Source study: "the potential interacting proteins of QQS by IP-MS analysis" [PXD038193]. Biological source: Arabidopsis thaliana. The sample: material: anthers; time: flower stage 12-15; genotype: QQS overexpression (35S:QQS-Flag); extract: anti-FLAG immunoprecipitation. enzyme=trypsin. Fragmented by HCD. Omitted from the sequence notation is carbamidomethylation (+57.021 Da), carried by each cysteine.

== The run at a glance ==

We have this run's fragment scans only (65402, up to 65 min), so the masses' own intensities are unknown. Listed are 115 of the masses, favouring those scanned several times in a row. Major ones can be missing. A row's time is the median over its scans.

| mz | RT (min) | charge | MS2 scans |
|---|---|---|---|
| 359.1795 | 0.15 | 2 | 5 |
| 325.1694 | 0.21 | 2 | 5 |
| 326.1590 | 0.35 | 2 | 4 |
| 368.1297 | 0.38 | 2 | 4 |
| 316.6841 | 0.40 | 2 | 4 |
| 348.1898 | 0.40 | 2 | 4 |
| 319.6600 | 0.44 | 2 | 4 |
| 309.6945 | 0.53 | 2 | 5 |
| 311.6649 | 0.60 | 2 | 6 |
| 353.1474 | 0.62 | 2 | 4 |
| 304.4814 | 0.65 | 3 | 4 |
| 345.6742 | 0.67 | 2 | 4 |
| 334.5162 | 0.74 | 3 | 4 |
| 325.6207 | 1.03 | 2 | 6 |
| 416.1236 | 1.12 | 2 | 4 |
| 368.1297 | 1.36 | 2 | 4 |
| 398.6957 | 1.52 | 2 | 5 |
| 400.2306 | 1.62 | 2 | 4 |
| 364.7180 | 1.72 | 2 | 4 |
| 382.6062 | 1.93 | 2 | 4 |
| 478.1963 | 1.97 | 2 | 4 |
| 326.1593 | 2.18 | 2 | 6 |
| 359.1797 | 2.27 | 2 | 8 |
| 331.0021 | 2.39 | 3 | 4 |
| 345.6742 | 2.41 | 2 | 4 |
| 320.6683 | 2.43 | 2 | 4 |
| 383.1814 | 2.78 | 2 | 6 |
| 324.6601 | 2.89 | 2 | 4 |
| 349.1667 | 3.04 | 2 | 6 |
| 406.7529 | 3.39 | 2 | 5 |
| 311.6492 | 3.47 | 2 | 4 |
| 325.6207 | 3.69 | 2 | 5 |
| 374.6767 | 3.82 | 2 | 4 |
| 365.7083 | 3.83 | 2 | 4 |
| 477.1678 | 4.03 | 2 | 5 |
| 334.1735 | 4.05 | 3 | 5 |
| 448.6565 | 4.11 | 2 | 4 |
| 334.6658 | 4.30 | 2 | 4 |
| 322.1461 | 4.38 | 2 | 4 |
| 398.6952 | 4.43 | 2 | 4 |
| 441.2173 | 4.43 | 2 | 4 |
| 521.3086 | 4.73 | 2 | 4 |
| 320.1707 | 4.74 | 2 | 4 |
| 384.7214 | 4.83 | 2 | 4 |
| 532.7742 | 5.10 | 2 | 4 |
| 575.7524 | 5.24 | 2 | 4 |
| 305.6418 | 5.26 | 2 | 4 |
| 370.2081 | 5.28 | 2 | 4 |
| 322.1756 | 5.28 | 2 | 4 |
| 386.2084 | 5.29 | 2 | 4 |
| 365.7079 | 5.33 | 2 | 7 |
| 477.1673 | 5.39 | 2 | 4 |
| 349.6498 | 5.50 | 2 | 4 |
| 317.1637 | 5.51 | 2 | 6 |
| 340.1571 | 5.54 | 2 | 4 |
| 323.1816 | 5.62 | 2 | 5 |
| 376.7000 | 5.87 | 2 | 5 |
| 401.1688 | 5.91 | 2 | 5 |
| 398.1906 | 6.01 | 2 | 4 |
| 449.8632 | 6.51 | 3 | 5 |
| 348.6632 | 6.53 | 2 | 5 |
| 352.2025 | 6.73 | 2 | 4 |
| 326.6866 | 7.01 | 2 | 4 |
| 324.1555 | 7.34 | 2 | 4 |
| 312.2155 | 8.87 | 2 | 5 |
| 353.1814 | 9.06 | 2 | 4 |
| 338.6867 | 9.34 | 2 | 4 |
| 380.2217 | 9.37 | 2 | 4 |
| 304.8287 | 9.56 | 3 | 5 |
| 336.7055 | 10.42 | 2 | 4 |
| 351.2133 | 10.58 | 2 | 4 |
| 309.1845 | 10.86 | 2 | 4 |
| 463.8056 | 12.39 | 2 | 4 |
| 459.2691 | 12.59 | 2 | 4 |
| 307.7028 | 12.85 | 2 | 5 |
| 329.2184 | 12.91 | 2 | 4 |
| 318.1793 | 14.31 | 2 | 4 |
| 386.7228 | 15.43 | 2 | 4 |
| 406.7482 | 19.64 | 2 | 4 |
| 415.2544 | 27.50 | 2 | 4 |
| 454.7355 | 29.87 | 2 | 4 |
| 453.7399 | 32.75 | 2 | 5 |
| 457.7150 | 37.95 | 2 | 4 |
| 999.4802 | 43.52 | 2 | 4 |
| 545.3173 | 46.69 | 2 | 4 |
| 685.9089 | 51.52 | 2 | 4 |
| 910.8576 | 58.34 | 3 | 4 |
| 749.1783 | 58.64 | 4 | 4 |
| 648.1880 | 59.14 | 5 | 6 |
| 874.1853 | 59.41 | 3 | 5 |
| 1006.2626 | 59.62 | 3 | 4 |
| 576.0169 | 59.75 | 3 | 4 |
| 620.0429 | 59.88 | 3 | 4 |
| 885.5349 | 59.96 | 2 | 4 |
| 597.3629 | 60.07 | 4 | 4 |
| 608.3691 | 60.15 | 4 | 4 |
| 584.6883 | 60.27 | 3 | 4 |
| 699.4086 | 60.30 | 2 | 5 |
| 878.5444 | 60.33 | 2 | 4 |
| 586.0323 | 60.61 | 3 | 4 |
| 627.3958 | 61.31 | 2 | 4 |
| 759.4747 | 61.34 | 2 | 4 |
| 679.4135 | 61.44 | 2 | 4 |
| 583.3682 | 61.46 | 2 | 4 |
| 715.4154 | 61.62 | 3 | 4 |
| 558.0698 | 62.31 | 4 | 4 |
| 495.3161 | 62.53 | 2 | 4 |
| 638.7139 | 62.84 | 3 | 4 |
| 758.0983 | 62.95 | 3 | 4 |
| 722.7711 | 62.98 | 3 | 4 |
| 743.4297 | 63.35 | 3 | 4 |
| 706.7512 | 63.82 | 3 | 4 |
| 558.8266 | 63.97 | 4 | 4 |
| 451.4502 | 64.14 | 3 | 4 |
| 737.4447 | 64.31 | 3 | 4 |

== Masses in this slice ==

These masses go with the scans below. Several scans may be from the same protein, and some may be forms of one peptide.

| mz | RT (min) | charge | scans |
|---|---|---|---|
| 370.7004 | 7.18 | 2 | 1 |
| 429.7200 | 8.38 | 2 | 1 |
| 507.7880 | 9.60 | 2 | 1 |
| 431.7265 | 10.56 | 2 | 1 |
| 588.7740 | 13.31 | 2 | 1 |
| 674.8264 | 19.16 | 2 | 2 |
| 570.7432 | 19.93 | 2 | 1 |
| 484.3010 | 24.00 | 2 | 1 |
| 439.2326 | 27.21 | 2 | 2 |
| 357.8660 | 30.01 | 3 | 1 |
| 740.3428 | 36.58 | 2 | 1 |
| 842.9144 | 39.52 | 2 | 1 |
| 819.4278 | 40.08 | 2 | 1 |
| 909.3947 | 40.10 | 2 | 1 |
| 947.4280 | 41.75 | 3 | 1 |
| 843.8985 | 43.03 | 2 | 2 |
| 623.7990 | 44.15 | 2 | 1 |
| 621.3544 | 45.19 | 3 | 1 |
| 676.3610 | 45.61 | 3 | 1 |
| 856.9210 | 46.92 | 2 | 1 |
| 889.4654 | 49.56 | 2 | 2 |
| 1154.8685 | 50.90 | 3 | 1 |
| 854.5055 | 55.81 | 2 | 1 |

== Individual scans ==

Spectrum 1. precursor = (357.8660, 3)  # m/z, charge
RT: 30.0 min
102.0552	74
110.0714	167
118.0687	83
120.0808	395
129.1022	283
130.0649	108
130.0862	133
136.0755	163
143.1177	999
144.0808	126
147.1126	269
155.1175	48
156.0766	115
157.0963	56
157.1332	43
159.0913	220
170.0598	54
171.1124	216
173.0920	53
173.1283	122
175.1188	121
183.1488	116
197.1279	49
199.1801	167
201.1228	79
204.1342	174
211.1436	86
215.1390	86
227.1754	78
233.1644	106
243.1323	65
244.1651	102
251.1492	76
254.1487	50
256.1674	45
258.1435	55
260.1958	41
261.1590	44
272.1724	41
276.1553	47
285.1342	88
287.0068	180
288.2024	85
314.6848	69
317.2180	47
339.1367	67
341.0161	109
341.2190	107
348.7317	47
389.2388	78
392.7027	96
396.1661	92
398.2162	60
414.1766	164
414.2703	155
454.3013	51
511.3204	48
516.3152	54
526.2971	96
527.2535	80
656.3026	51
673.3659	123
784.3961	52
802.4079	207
Explained peaks: {"147.1126": "y1 +K", "276.1553": "y2 +E", "389.2388": "y3 +I", "526.2971": "y4 +H", "673.3659": "y5 +F", "802.4079": "y6 +E", "157.0963": "b2 +VG", "130.0862": "y1-NH3", "258.1435": "y2-H2O", "784.3961": "y6-H2O", "392.7027": "y6-H2O++", "129.1022": "a2", "396.1661": "internal EFH-H2O", "398.2162": "internal FHI", "414.1766": "internal EFH", "102.0552": "imm(E)", "110.0714": "imm(H)", "120.0808": "imm(F)"}
Best candidate: VGIEFHIEK
ID confidence: 99%
Runners-up: nothing close

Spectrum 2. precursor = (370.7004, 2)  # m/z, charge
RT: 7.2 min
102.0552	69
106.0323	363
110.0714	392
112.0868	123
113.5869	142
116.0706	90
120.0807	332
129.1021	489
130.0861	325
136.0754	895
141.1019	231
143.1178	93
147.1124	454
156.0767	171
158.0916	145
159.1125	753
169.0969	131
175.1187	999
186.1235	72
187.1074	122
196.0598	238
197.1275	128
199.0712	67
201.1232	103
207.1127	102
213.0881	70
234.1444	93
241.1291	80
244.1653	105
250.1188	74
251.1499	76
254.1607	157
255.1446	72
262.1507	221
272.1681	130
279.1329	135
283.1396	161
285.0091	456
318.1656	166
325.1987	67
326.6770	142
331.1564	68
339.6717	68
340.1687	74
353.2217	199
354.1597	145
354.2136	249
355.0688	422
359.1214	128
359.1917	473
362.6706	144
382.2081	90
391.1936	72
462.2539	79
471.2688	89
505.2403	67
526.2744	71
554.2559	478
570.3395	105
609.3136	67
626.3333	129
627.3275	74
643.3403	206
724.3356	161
Explained peaks: {"147.1124": "y1 +K", "359.1917": "y3 +PD", "643.3403": "y6 +ANV", "169.0969": "b2 +PA", "283.1396": "b3 +N", "382.2081": "b4 +V", "129.1021": "y1-H2O", "130.0861": "y1-NH3", "141.1019": "a2", "255.1446": "a3", "354.2136": "a4"}
Best candidate: PANVPDK
ID confidence: 90%
Runners-up: nothing close

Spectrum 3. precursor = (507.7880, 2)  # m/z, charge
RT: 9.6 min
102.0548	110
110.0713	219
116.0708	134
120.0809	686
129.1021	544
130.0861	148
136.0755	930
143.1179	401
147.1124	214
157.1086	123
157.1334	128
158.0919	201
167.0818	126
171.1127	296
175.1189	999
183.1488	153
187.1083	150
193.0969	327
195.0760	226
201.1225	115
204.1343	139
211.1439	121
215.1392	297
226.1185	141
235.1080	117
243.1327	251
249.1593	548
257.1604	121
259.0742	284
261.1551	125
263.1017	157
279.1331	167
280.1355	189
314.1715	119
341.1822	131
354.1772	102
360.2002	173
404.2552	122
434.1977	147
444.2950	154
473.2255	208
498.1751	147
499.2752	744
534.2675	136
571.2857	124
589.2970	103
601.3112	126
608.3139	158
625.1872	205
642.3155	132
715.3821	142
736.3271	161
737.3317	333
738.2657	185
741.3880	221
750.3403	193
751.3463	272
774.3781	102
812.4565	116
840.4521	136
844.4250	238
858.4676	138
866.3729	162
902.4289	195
Explained peaks: {"175.1189": "y1 +R", "444.2950": "y4 +AVV", "858.4676": "y8", "571.2857": "b5", "642.3155": "b6 +A", "741.3880": "b7 +V", "840.4521": "b8 +V", "157.1086": "y1-H2O", "158.0919": "y1-NH3", "257.1604": "y2-NH3", "812.4565": "a8", "499.2752": "precursor-NH3++", "102.0548": "imm(E)"}
Best candidate: RGEVEAVVR
ID confidence: 98%
Runners-up: nothing close

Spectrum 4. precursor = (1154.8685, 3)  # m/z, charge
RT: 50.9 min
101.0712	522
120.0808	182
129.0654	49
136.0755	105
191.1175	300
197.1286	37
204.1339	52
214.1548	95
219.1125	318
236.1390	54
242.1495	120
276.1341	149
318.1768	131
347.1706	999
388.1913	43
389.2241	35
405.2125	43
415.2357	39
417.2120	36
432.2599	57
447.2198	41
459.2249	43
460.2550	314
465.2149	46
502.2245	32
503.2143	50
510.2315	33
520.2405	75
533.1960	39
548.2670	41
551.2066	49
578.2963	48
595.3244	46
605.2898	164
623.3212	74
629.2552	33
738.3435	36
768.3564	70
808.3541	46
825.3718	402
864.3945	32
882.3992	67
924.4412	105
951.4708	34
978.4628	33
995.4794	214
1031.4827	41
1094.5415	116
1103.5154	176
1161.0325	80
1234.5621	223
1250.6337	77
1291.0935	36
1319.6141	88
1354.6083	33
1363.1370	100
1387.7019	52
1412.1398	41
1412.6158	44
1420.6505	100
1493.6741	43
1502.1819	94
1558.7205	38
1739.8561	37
Explained peaks: {"204.1339": "y2 +GK", "318.1768": "y3 +N", "447.2198": "y4 +E", "548.2670": "y5 +T", "605.2898": "y6 +G", "768.3564": "y7 +Y", "924.4412": "y9 +VG", "1094.5415": "y11 +VA", "1250.6337": "y13 +GV", "1387.7019": "y14 +H", "951.4708": "y19++", "1031.4827": "y20++ +C", "1103.5154": "y22++ +GS", "1161.0325": "y23++ +D", "1291.0935": "y25++ +IF", "1363.1370": "y27++ +SG", "1420.6505": "y28++ +D", "1502.1819": "y29++ +Y", "1558.7205": "y30++ +L", "219.1125": "b2 +AF", "347.1706": "b3 +Q", "460.2550": "b4 +L", "623.3212": "b5 +Y", "738.3435": "b6 +D", "825.3718": "b7 +S", "882.3992": "b8 +G", "995.4794": "b9 +I", "1234.5621": "b23++", "1319.6141": "b25++ +AV", "1354.6083": "y27-NH3++", "1412.1398": "y28-NH3++", "1493.6741": "y29-NH3++", "808.3541": "b7-NH3", "864.3945": "b8-H2O", "978.4628": "b9-NH3", "191.1175": "a2", "432.2599": "a4", "595.3244": "a5", "214.1548": "internal QL-CO", "242.1495": "internal QL", "276.1341": "internal FQ", "405.2125": "internal QLY", "520.2405": "internal QLYD", "101.0712": "imm(Q)", "120.0808": "imm(F)", "136.0755": "imm(Y)"}
Best candidate: AFQLYDSGIFDGSCGTQLDHGVVAVGYGTENGK
ID confidence: 99%
Runners-up: nothing close

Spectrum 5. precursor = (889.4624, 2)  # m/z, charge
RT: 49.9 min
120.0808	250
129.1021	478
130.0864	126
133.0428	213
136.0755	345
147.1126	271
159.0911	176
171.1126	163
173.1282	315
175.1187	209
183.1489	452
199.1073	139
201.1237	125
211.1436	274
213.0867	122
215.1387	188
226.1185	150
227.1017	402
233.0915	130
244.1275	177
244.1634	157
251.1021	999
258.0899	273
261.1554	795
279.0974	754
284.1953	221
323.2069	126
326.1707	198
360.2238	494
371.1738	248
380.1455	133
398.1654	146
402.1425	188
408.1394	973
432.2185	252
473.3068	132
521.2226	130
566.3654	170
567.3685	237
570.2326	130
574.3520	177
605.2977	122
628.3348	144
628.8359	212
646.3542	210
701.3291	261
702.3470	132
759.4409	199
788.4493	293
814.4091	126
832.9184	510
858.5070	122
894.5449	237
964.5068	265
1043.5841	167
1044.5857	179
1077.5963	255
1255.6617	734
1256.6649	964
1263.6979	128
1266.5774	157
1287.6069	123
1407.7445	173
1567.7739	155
Explained peaks: {"147.1126": "y1 +K", "261.1554": "y2 +N", "360.2238": "y3 +V", "473.3068": "y4 +I", "574.3520": "y5 +T", "964.5068": "y8 +NFE", "1077.5963": "y9 +I", "1263.6979": "y11 +SV", "1407.7445": "y13 +GS", "1567.7739": "y14 +C", "832.9184": "y15++ +P", "211.1436": "b2 +LP", "371.1738": "b3 +C", "701.3291": "b7", "814.4091": "b8 +I", "129.1021": "y1-H2O", "130.0864": "y1-NH3", "244.1275": "y2-NH3", "1287.6069": "b12-H2O", "183.1489": "a2", "402.1425": "internal PCGS", "120.0808": "imm(F)", "133.0428": "imm(C(cam))"}
Best candidate: LPCGSSVINFETIVNK
ID confidence: 99%
Runners-up: nothing close

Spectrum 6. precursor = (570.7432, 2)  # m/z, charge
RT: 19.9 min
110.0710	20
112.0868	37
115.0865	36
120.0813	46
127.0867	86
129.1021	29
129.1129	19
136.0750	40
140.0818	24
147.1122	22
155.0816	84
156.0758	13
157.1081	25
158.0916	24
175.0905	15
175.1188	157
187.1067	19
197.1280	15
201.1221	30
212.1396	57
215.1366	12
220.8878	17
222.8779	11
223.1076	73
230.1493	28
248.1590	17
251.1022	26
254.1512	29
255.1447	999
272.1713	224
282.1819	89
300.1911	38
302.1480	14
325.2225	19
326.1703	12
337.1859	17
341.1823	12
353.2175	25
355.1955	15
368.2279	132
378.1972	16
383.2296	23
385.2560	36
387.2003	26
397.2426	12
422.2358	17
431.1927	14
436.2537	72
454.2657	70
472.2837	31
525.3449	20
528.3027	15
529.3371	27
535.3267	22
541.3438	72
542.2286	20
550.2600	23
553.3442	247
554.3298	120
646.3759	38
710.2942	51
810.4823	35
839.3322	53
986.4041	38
Explained peaks: {"175.1188": "y1 +R", "387.2003": "y3 +PD", "550.2600": "y4 +Y", "710.2942": "y5 +C", "839.3322": "y6 +E", "986.4041": "y7 +F", "542.2286": "y8++ +P", "155.0816": "b2 +GP", "302.1480": "b3 +F", "431.1927": "b4 +E", "157.1081": "y1-H2O", "158.0916": "y1-NH3", "127.0867": "a2", "112.0868": "imm(R-NH3)", "120.0813": "imm(F)", "129.1129": "imm(R)", "136.0750": "imm(Y)"}
Best candidate: GPFECYPDR
ID confidence: 98%
Runners-up: nothing close

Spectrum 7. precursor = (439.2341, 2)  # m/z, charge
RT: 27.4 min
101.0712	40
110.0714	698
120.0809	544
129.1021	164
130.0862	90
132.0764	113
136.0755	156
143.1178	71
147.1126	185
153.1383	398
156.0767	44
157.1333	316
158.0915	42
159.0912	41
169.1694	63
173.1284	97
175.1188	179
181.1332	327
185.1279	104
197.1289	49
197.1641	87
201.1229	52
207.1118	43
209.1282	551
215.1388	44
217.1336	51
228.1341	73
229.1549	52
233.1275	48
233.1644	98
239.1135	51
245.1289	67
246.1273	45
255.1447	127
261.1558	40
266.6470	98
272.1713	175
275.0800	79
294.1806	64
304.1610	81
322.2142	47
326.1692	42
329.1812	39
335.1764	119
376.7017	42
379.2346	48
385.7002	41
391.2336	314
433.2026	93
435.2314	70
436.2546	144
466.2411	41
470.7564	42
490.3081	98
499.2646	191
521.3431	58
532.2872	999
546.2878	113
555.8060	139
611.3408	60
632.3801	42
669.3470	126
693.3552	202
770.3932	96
Explained peaks: {"147.1126": "y1 +K", "294.1806": "y2 +F", "391.2336": "y3 +P", "275.0800": "b2 +NC", "129.1021": "y1-H2O", "130.0862": "y1-NH3", "120.0809": "imm(F)"}
Best candidate: NCLVPFK
ID confidence: 99%
Runners-up: nothing close

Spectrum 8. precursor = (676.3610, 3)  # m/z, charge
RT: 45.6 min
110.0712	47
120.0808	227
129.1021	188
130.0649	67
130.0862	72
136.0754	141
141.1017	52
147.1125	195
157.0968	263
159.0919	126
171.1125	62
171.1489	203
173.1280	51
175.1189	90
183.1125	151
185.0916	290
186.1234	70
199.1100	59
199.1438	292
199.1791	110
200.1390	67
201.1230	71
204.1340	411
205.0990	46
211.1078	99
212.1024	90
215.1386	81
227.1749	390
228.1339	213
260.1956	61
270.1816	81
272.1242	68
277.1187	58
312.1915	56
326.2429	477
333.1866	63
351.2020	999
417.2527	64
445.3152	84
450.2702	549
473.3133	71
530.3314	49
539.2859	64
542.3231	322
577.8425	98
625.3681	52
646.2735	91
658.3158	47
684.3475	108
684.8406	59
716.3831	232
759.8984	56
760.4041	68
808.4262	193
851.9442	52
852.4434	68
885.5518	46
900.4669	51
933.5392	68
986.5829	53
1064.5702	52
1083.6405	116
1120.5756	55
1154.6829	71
Explained peaks: {"147.1125": "y1 +K", "204.1340": "y2 +G", "1120.5756": "y10", "716.3831": "y13++ +PTL", "759.8984": "y14++ +S", "808.4262": "y15++ +P", "851.9442": "y16++ +S", "900.4669": "y17++ +P", "228.1339": "b2 +LN", "129.1021": "y1-H2O", "130.0862": "y1-NH3", "186.1234": "y2-H2O", "542.3231": "y5-NH3", "211.1078": "b2-NH3", "200.1390": "a2", "272.1242": "internal SPS", "312.1915": "internal PTL", "110.0712": "imm(H)", "120.0808": "imm(F)", "136.0754": "imm(Y)", "760.4041": "y14++ isotope", "852.4434": "y16++ isotope"}
Best candidate: LNPSPSPTLGFHGYLLEGK
ID confidence: 90%
Runners-up: nothing close
Looks chimeric with: VVAPTAEQILAIK, 2+, precursor 676.91. Ions: b2 199.1438, y2 260.1956, b3 270.1816, y9 986.5829, y10 1083.6405, y11 1154.6829

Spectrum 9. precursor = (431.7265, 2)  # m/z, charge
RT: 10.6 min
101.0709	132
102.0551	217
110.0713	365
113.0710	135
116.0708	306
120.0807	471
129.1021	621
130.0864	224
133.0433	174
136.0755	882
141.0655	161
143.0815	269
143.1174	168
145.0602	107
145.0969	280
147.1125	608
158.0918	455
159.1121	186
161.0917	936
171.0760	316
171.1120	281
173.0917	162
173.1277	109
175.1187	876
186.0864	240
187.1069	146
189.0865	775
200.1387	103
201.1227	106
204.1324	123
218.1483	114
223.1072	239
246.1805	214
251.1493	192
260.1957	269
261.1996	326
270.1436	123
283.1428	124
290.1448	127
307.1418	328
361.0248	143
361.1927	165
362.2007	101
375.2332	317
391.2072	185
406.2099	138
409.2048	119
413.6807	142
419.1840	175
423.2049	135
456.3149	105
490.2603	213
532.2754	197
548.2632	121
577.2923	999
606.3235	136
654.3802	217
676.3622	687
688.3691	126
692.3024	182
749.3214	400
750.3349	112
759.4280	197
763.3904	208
Explained peaks: {"147.1125": "y1 +K", "307.1418": "y2 +C", "406.2099": "y3 +V", "606.3235": "y5 +SL", "186.0864": "b2 +NA", "129.1021": "y1-H2O", "130.0864": "y1-NH3", "158.0918": "a2", "133.0433": "imm(C(cam))"}
Best candidate: NAASLVCK
ID confidence: 90%
Runners-up: nothing close

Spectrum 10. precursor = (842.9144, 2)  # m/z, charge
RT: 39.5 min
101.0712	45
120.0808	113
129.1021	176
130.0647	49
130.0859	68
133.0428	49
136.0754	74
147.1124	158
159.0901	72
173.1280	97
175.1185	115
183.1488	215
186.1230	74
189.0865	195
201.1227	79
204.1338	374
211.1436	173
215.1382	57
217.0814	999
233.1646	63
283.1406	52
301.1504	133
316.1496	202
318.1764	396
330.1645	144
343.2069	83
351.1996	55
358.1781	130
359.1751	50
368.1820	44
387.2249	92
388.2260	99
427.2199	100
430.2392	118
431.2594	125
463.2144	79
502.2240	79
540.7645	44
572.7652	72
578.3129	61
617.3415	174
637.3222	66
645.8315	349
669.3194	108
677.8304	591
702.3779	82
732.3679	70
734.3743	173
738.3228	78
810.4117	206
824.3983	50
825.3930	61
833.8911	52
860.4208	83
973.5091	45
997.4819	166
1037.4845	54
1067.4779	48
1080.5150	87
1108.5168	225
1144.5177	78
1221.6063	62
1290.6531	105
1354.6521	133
Explained peaks: {"175.1185": "y1 +R", "343.2069": "y3 +PA", "430.2392": "y4 +S", "1108.5168": "y10", "1221.6063": "y11 +I", "734.3743": "y13++ +VF", "217.0814": "b2 +SE", "316.1496": "b3 +V", "463.2144": "b4 +F", "189.0865": "a2", "833.8911": "precursor-NH3++", "120.0808": "imm(F)", "133.0428": "imm(C(cam))", "136.0754": "imm(Y)"}
Best candidate: SEVFIGNCYALSPAR as its M+1 isotope
ID confidence: 99%
Runners-up: nothing close

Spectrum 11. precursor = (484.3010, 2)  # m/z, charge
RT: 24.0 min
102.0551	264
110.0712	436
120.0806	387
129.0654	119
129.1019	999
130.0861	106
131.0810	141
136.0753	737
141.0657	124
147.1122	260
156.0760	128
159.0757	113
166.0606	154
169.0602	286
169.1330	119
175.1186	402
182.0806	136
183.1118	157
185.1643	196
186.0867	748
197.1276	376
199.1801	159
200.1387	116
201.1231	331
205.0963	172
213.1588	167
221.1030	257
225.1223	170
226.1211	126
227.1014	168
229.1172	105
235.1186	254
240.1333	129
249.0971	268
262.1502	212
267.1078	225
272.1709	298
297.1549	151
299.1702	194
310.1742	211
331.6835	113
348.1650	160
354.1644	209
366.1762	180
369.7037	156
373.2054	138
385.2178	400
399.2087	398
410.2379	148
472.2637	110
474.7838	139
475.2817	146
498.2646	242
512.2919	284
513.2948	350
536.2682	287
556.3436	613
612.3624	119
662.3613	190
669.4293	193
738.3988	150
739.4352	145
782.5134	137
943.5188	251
Explained peaks: {"147.1122": "y1 +K", "556.3436": "y5", "669.4293": "y6 +I", "782.5134": "y7 +I", "186.0867": "b2 +GQ", "299.1702": "b3 +I", "129.1019": "y1-H2O", "130.0861": "y1-NH3", "169.0602": "b2-NH3"}
Best candidate: GQIIPQAIK
ID confidence: 98%
Runners-up: nothing close

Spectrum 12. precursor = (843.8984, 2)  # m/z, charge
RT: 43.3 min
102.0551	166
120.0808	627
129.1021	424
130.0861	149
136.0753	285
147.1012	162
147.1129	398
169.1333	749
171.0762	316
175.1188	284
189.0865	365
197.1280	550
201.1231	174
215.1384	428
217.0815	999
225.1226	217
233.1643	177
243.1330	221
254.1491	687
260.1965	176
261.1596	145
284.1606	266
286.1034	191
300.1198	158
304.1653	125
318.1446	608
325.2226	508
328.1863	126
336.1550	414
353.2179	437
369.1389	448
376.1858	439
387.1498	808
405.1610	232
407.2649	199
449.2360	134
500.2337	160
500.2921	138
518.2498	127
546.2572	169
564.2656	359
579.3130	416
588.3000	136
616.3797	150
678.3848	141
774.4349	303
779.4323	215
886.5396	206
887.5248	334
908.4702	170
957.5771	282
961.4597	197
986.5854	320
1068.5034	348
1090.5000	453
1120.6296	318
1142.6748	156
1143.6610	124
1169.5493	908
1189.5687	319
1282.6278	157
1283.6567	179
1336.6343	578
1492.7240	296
Explained peaks: {"147.1129": "y1 +K", "260.1965": "y2 +I", "407.2649": "y3 +F", "579.3130": "y5 +GD", "678.3848": "y6 +V", "779.4323": "y7 +T", "908.4702": "y8 +E", "1068.5034": "y9 +C", "1169.5493": "y10 +T", "1282.6278": "y11 +I", "217.0815": "b2 +TD", "405.1610": "b4 +TS", "518.2498": "b5 +I", "129.1021": "y1-H2O", "130.0861": "y1-NH3", "300.1198": "b3-H2O", "387.1498": "b4-H2O", "500.2337": "b5-H2O", "189.0865": "a2", "376.1858": "internal DFI", "102.0551": "imm(E)", "120.0808": "imm(F)"}
Best candidate: TDTSITCETVGDFIK
ID confidence: 99%
Runners-up: nothing close

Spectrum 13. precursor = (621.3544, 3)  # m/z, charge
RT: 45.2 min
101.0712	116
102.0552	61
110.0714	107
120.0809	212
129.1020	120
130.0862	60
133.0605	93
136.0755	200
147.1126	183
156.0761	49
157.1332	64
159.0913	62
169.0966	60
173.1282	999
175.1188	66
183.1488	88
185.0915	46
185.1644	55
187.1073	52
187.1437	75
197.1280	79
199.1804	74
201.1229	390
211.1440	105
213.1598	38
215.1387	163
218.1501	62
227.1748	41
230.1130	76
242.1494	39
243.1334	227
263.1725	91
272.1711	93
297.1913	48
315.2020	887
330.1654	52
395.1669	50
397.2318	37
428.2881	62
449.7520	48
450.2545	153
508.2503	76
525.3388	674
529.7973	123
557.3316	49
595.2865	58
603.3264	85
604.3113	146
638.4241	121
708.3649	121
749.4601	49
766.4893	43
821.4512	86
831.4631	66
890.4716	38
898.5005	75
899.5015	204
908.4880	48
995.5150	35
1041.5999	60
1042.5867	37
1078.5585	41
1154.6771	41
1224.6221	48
Explained peaks: {"147.1126": "y1 +K", "218.1501": "y2 +A", "315.2020": "y3 +P", "428.2881": "y4 +L", "525.3388": "y5 +P", "263.1725": "y5++", "638.4241": "y6 +I", "766.4893": "y7 +Q", "1041.5999": "y10 +SST", "1154.6771": "y11 +L", "831.4631": "y16++", "201.1229": "b2 +SL", "330.1654": "b3 +E", "595.2865": "b6 +AGH", "708.3649": "b7 +L", "821.4512": "b8 +L", "908.4880": "b9 +S", "995.5150": "b10 +S", "1224.6221": "b12 +TQ", "129.1020": "y1-H2O", "130.0862": "y1-NH3", "297.1913": "y3-H2O", "749.4601": "y7-NH3", "890.4716": "b9-H2O", "1078.5585": "b11-H2O", "173.1282": "a2", "169.0966": "internal PA", "183.1488": "internal IP-CO", "199.1804": "internal LL-CO", "211.1440": "internal IP", "215.1387": "internal LE-CO", "227.1748": "internal LL", "230.1130": "internal TQ", "242.1494": "internal QI", "243.1334": "internal LE", "395.1669": "internal EAGH", "101.0712": "imm(Q)", "102.0552": "imm(E)", "110.0714": "imm(H)"}
Best candidate: SLEAGHLLSSTQIPLPAK
ID confidence: 99%
Runners-up: nothing close

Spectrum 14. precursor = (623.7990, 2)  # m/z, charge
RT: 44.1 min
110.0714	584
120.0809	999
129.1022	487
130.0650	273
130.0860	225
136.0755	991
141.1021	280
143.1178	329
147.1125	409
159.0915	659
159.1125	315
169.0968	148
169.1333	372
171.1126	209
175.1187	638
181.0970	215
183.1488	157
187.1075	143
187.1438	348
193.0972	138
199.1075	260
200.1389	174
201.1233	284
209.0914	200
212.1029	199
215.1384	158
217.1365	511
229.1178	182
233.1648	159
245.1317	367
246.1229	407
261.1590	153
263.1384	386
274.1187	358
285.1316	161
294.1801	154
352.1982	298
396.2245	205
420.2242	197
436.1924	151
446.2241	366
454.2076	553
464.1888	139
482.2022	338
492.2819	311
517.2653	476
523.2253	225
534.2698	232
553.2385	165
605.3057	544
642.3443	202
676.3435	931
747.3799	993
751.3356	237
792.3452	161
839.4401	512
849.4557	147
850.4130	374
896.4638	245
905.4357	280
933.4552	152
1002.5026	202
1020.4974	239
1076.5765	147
Explained peaks: {"175.1187": "y1 +R", "534.2698": "y4 +MLD", "605.3057": "y5 +A", "676.3435": "y6 +A", "747.3799": "y7 +A", "933.4552": "y8 +W", "1020.4974": "y9 +S", "209.0914": "b2-H2O", "482.2022": "b4-H2O", "553.2385": "b5-H2O", "199.1075": "a2", "159.0915": "imm(W)"}
Best candidate: EPSWAAAMLDR
ID confidence: 99%
Runners-up: nothing close

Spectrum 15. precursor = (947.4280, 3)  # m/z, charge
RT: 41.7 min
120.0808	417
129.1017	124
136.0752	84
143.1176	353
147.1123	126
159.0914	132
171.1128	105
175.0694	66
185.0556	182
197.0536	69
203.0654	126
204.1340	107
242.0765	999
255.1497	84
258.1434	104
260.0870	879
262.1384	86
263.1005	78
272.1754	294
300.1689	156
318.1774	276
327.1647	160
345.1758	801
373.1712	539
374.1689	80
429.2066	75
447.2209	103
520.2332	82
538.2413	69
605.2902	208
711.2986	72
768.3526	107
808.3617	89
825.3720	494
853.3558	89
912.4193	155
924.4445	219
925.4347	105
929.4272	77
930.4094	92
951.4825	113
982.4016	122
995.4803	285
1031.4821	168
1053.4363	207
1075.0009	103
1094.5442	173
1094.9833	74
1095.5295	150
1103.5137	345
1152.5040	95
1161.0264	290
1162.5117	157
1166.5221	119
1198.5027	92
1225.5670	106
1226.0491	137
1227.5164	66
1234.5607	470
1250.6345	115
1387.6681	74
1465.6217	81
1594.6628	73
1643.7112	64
Compared with scan 4, this peptide measures about 622.32 Da lighter. Recurring here: scan 4's y6, y7, y9, y11, y13, y20++, y22++ and y23++.
Explained peaks: {"147.1123": "y1 +K", "204.1340": "y2 +G", "318.1774": "y3 +N", "447.2209": "y4 +E", "605.2902": "y6 +GT", "768.3526": "y7 +Y", "825.3720": "y8 +G", "924.4445": "y9 +V", "995.4803": "y10 +A", "1094.5442": "y11 +V", "1250.6345": "y13 +GV", "1031.4821": "y20++", "1075.0009": "y21++ +S", "1103.5137": "y22++ +G", "1161.0264": "y23++ +D", "1234.5607": "y24++ +F", "203.0654": "b2 +DS", "260.0870": "b3 +G", "373.1712": "b4 +I", "520.2332": "b5 +F", "129.1017": "y1-H2O", "300.1689": "y3-H2O", "429.2066": "y4-H2O", "1152.5040": "y23-NH3++", "1225.5670": "y24-H2O++", "1226.0491": "y24-NH3++", "185.0556": "b2-H2O", "242.0765": "b3-H2O", "175.0694": "a2", "345.1758": "a4", "143.1176": "internal GI-CO", "171.1128": "internal GI", "258.1434": "internal SGI", "263.1005": "internal FD", "120.0808": "imm(F)", "136.0752": "imm(Y)"}
Best candidate: DSGIFDGSCGTQLDHGVVAVGYGTENGK
ID confidence: 99%
Runners-up: nothing close

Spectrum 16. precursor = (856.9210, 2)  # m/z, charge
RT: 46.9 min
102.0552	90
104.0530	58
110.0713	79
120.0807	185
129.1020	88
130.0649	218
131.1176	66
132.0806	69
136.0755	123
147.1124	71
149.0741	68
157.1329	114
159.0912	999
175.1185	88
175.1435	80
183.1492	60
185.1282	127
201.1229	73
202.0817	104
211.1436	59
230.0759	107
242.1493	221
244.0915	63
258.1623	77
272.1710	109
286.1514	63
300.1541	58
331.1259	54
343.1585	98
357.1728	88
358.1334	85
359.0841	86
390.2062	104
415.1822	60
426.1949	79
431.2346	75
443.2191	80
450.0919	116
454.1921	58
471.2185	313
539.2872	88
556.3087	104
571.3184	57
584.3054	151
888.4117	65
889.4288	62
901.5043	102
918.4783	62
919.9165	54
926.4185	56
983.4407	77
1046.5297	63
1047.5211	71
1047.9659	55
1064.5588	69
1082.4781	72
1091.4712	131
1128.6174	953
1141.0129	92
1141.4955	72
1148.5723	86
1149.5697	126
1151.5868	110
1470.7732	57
Explained peaks: {"147.1124": "y1 +K", "901.5043": "y8", "1064.5588": "y9 +Y", "1151.5868": "y10 +S", "185.1282": "b2 +LA", "300.1541": "b3 +D", "415.1822": "b4 +D", "129.1020": "y1-H2O", "157.1329": "a2", "102.0552": "imm(E)", "120.0807": "imm(F)", "136.0755": "imm(Y)"}
Best candidate: LADDFSYADIQVEVK
ID confidence: 90%
Runners-up: nothing close
Looks chimeric with: IQDNIPICAAIISQR, 2+, precursor 856.47. Ions: y1 175.1185, b2 242.1493, b3 357.1728, y3 390.2062, b4 471.2185, b5 584.3054, y8 918.4783, y10 1128.6174, y13 1470.7732

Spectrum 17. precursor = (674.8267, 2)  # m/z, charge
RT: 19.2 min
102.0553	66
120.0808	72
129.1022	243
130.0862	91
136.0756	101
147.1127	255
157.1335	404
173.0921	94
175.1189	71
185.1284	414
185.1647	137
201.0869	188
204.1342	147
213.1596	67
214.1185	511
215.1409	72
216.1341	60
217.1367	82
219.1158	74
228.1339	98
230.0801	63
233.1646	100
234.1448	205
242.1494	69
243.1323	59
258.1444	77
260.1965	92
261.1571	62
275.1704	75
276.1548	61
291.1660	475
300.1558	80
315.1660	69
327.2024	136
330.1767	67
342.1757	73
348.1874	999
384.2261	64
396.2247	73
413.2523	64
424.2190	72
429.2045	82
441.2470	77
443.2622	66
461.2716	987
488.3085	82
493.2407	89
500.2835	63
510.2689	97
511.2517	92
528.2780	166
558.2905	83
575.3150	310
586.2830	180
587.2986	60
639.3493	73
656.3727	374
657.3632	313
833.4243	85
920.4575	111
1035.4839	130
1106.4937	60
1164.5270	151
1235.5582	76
Explained peaks: {"147.1127": "y1 +K", "260.1965": "y2 +L", "488.3085": "y4 +EV", "833.4243": "y7 +SEE", "920.4575": "y8 +S", "1035.4839": "y9 +D", "1164.5270": "y10 +E", "1235.5582": "y11 +A", "185.1284": "b2 +LA", "129.1022": "y1-H2O", "130.0862": "y1-NH3", "157.1335": "a2", "102.0553": "imm(E)"}
Best candidate: LAEDSSEEEVLK
ID confidence: 99%
Runners-up: nothing close

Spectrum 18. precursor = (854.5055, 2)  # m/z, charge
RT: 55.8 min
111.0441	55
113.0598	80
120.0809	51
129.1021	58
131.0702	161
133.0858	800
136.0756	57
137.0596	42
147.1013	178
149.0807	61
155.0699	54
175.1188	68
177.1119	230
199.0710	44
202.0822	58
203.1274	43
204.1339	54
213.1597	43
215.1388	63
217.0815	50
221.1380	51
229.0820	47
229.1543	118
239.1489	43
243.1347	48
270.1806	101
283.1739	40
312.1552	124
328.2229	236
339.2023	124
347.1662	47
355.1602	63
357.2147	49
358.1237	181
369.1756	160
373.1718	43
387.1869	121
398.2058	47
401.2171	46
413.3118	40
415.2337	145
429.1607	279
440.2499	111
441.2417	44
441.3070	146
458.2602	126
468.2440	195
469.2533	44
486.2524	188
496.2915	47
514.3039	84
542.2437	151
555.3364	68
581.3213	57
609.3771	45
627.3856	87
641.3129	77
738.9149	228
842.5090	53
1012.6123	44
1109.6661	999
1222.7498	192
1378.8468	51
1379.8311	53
Explained peaks: {"175.1188": "y1 +R", "347.1662": "y3 +GD", "842.5090": "y8", "1012.6123": "y10 +GL", "1109.6661": "y11 +P", "555.3364": "y11++", "1222.7498": "y12 +I", "1378.8468": "y14 +GV", "217.0815": "b2 +ES", "387.1869": "b4 +IG", "486.2524": "b5 +V", "199.0710": "b2-H2O", "312.1552": "b3-H2O", "369.1756": "b4-H2O", "468.2440": "b5-H2O", "458.2602": "a5", "270.1806": "internal IGV", "339.2023": "internal PGLA", "357.2147": "internal SIGV"}
Best candidate: ESIGVIPGLAVILVGDR
ID confidence: 99%
Runners-up: nothing close

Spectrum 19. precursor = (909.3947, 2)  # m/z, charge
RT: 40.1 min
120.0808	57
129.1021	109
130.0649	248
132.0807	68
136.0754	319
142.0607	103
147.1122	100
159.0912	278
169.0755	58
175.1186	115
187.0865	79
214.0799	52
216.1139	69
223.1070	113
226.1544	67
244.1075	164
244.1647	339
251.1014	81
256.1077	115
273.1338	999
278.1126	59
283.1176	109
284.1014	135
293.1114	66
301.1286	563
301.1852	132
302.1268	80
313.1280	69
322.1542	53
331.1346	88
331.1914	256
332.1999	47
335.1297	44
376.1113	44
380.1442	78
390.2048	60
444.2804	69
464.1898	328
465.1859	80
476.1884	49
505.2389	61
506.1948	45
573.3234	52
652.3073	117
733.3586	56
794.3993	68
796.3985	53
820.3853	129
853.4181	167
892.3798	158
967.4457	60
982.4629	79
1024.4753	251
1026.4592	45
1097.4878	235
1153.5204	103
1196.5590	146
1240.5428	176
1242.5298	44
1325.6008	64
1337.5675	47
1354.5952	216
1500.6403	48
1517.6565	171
Explained peaks: {"147.1122": "y1 +K", "244.1647": "y2 +P", "331.1914": "y3 +S", "444.2804": "y4 +L", "573.3234": "y5 +E", "733.3586": "y6 +C", "820.3853": "y7 +S", "967.4457": "y8 +F", "1024.4753": "y9 +G", "1153.5204": "y10 +E", "1240.5428": "y11 +S", "1354.5952": "y12 +N", "1517.6565": "y13 +Y", "301.1286": "b2 +NW", "464.1898": "b3 +Y", "129.1021": "y1-H2O", "226.1544": "y2-H2O", "1337.5675": "y12-NH3", "1500.6403": "y13-NH3", "283.1176": "b2-H2O", "284.1014": "b2-NH3", "273.1338": "a2", "278.1126": "internal YN", "120.0808": "imm(F)", "136.0754": "imm(Y)", "159.0912": "imm(W)"}
Best candidate: NWYNSEGFSCELSPK
ID confidence: 99%
Runners-up: nothing close

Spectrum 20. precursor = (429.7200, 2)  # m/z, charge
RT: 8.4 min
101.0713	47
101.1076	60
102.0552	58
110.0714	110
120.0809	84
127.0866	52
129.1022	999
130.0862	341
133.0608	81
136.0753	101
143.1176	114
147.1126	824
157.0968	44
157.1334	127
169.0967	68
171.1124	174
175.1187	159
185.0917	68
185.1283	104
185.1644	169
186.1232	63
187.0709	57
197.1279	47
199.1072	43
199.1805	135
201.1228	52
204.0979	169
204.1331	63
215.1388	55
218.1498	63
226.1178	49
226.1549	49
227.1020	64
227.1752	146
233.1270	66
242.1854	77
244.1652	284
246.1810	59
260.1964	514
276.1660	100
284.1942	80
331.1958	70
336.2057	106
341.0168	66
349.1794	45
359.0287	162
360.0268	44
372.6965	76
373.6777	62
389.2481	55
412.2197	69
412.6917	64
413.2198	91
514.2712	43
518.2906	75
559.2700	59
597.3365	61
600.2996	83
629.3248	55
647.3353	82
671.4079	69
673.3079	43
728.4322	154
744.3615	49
Explained peaks: {"175.1187": "y1 +R", "276.1660": "y2 +T", "389.2481": "y3 +I", "518.2906": "y4 +E", "647.3353": "y5 +E", "372.6965": "y6++ +P", "629.3248": "y5-H2O", "102.0552": "imm(E)"}
Best candidate: NPEEITR
ID confidence: 80%
Runners-up: NPEELTR (10%)
Mass alone cannot separate the I and L versions.

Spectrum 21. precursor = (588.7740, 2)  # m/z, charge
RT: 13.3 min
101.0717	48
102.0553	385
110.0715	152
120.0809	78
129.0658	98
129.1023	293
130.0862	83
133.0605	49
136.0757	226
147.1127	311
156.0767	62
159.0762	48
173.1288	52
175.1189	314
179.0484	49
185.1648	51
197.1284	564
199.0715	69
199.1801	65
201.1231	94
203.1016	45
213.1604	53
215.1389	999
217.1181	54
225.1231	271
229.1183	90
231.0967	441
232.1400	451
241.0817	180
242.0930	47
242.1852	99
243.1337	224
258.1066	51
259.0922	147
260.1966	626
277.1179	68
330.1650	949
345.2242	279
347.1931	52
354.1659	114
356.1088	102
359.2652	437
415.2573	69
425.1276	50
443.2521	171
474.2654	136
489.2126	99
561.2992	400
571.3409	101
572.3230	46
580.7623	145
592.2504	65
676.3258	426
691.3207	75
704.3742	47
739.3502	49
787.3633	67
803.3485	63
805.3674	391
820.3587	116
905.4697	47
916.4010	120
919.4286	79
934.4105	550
Explained peaks: {"175.1189": "y1 +R", "232.1400": "y2 +G", "345.2242": "y3 +I", "474.2654": "y4 +E", "561.2992": "y5 +S", "676.3258": "y6 +D", "805.3674": "y7 +E", "934.4105": "y8 +E", "243.1337": "b2 +EI", "787.3633": "y7-H2O", "916.4010": "y8-H2O", "225.1231": "b2-H2O", "354.1659": "b3-H2O", "102.0553": "a1", "215.1389": "a2", "231.0967": "internal EE-CO", "241.0817": "internal EE-H2O", "259.0922": "internal EE", "330.1650": "internal SEI"}
Best candidate: EIEEDSEIGR
ID confidence: 99%
Runners-up: nothing close

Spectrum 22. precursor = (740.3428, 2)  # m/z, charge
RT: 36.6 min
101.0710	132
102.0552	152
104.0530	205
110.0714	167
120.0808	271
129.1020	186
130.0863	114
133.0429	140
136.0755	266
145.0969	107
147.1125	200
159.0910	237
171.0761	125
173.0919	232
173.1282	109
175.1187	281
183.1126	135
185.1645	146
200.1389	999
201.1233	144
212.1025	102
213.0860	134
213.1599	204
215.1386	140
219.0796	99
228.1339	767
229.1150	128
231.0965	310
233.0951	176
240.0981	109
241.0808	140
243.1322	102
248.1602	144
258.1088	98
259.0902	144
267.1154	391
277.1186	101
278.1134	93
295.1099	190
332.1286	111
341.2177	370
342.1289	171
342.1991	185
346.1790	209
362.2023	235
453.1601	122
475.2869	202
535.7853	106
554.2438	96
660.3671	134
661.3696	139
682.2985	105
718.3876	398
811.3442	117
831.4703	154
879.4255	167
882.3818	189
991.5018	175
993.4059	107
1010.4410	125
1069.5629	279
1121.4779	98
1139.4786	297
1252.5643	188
Explained peaks: {"147.1125": "y1 +K", "248.1602": "y2 +T", "362.2023": "y3 +N", "475.2869": "y4 +L", "661.3696": "y5 +W", "718.3876": "y6 +G", "831.4703": "y7 +L", "991.5018": "y8 +C", "259.0902": "b2 +EE", "129.1020": "y1-H2O", "130.0863": "y1-NH3", "241.0808": "b2-H2O", "342.1289": "b3-H2O", "102.0552": "a1", "231.0965": "a2", "133.0429": "imm(C(cam))", "159.0910": "imm(W)"}
Best candidate: EETECLGWLNTK
ID confidence: 99%
Runners-up: nothing close

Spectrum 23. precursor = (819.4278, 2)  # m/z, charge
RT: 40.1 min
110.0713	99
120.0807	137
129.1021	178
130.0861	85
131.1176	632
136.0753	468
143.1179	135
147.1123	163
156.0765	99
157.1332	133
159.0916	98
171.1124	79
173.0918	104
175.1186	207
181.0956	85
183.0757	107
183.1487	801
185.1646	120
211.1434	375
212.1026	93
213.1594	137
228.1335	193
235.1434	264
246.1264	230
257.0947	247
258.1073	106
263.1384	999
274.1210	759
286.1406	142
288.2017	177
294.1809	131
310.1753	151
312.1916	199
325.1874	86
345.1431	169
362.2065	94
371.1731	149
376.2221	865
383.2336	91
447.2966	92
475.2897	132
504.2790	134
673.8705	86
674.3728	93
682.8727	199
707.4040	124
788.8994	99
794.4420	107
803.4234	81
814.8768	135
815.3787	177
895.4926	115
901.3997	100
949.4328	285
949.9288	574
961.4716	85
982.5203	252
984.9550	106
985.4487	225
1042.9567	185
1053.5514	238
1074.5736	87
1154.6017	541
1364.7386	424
Explained peaks: {"147.1123": "y1 +K", "310.1753": "y2 +Y", "707.4040": "y6", "794.4420": "y7 +S", "895.4926": "y8 +T", "982.5203": "y9 +S", "1053.5514": "y10 +A", "1154.6017": "y11 +T", "1364.7386": "y13 +PI", "682.8727": "y13++", "274.1210": "b2 +LC", "371.1731": "b3 +P", "129.1021": "y1-H2O", "130.0861": "y1-NH3", "673.8705": "y13-H2O++", "246.1264": "a2", "294.1809": "internal PIT-H2O", "312.1916": "internal PIT", "504.2790": "internal LNIY", "136.0753": "imm(Y)", "674.3728": "y13-H2O++ isotope"}
Best candidate: LCPITASTSGLNIYK
ID confidence: 90%
Runners-up: nothing close

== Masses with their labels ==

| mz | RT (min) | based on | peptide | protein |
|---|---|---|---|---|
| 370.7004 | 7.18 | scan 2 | PANVPDK | beta-galactosidase (A0A5S9XL18) |
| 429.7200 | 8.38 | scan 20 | NPEEITR (I or L uncertain) | FOLD4 (or a close relative) |
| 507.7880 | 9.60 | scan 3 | RGEVEAVVR | UGT85A3 |
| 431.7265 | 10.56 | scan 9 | NAASLVCK | At5g49980 |
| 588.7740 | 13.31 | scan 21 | EIEEDSEIGR | UGT85A3 |
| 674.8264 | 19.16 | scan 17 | LAEDSSEEEVLK | FOLD4 |
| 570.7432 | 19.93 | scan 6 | GPFECYPDR | beta-galactosidase (A0A5S9XL18) |
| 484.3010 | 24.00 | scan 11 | GQIIPQAIK | beta-galactosidase (A0A5S9XL18) |
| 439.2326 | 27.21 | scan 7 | NCLVPFK | UGT85A3 |
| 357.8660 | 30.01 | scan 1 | VGIEFHIEK | beta-galactosidase (A0A5S9XL18) |
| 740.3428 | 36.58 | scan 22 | EETECLGWLNTK | UGT85A3 |
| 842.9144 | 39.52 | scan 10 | SEVFIGNCYALSPAR as its M+1 isotope | At5g49980 |
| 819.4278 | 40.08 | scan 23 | LCPITASTSGLNIYK | beta-galactosidase (A0A5S9XL18) |
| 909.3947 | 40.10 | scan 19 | NWYNSEGFSCELSPK | beta-galactosidase (A0A5S9XL18) |
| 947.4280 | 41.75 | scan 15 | DSGIFDGSCGTQLDHGVVAVGYGTENGK | RD21A |
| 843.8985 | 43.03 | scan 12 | TDTSITCETVGDFIK | beta-galactosidase (A0A5S9XL18) |
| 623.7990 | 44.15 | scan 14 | EPSWAAAMLDR | beta-galactosidase (A0A5S9XL18) |
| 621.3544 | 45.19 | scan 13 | SLEAGHLLSSTQIPLPAK | beta-galactosidase (A0A5S9XL18) |
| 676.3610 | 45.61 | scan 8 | LNPSPSPTLGFHGYLLEGK | beta-galactosidase (A0A5S9XL18) |
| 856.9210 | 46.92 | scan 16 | LADDFSYADIQVEVK | beta-galactosidase (A0A5S9XL18) |
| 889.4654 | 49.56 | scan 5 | LPCGSSVINFETIVNK | UGT85A3 |
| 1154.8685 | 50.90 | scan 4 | AFQLYDSGIFDGSCGTQLDHGVVAVGYGTENGK | RD21A |
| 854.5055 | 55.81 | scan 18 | ESIGVIPGLAVILVGDR | FOLD4 |

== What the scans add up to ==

- Scans 1, 2, 6, 8, 11, 12, 13, 14, 16, 19 and 23: 11 peptides of beta-galactosidase (At3g54440, A0A5S9XL18). These scans cover residues 115-121, 285-299, 326-340, 346-364, 502-512, 776-802, 804-818, 953-961, 972-980 and 1101-1115 of its 1120 residues.
- Scans 3, 5, 7, 21 and 22: 5 peptides of UDP-glycosyltransferase 85A3 (UGT85A3, Q9LMF1). These scans cover residues 99-105, 266-275, 283-294, 428-436 and 464-479 of its 488 residues.
- Scans 4 and 15: 2 peptides of Cysteine proteinase RD21A (RD21A, P43297). These scans cover residues 278-310 of its 462 residues.
- Scans 9 and 10: 2 peptides of Transport inhibitor response 1-like protein (At5g49980, Q9LTX2). These scans cover residues 73-80 and 91-105 of its 619 residues.
- Scans 17, 18 and 20: 3 peptides of Bifunctional protein FolD 4, chloroplastic (FOLD4, O65271). These scans cover residues 94-110, 136-147 and 263-269 of its 360 residues. 1 of the peptides could also come from a close relative.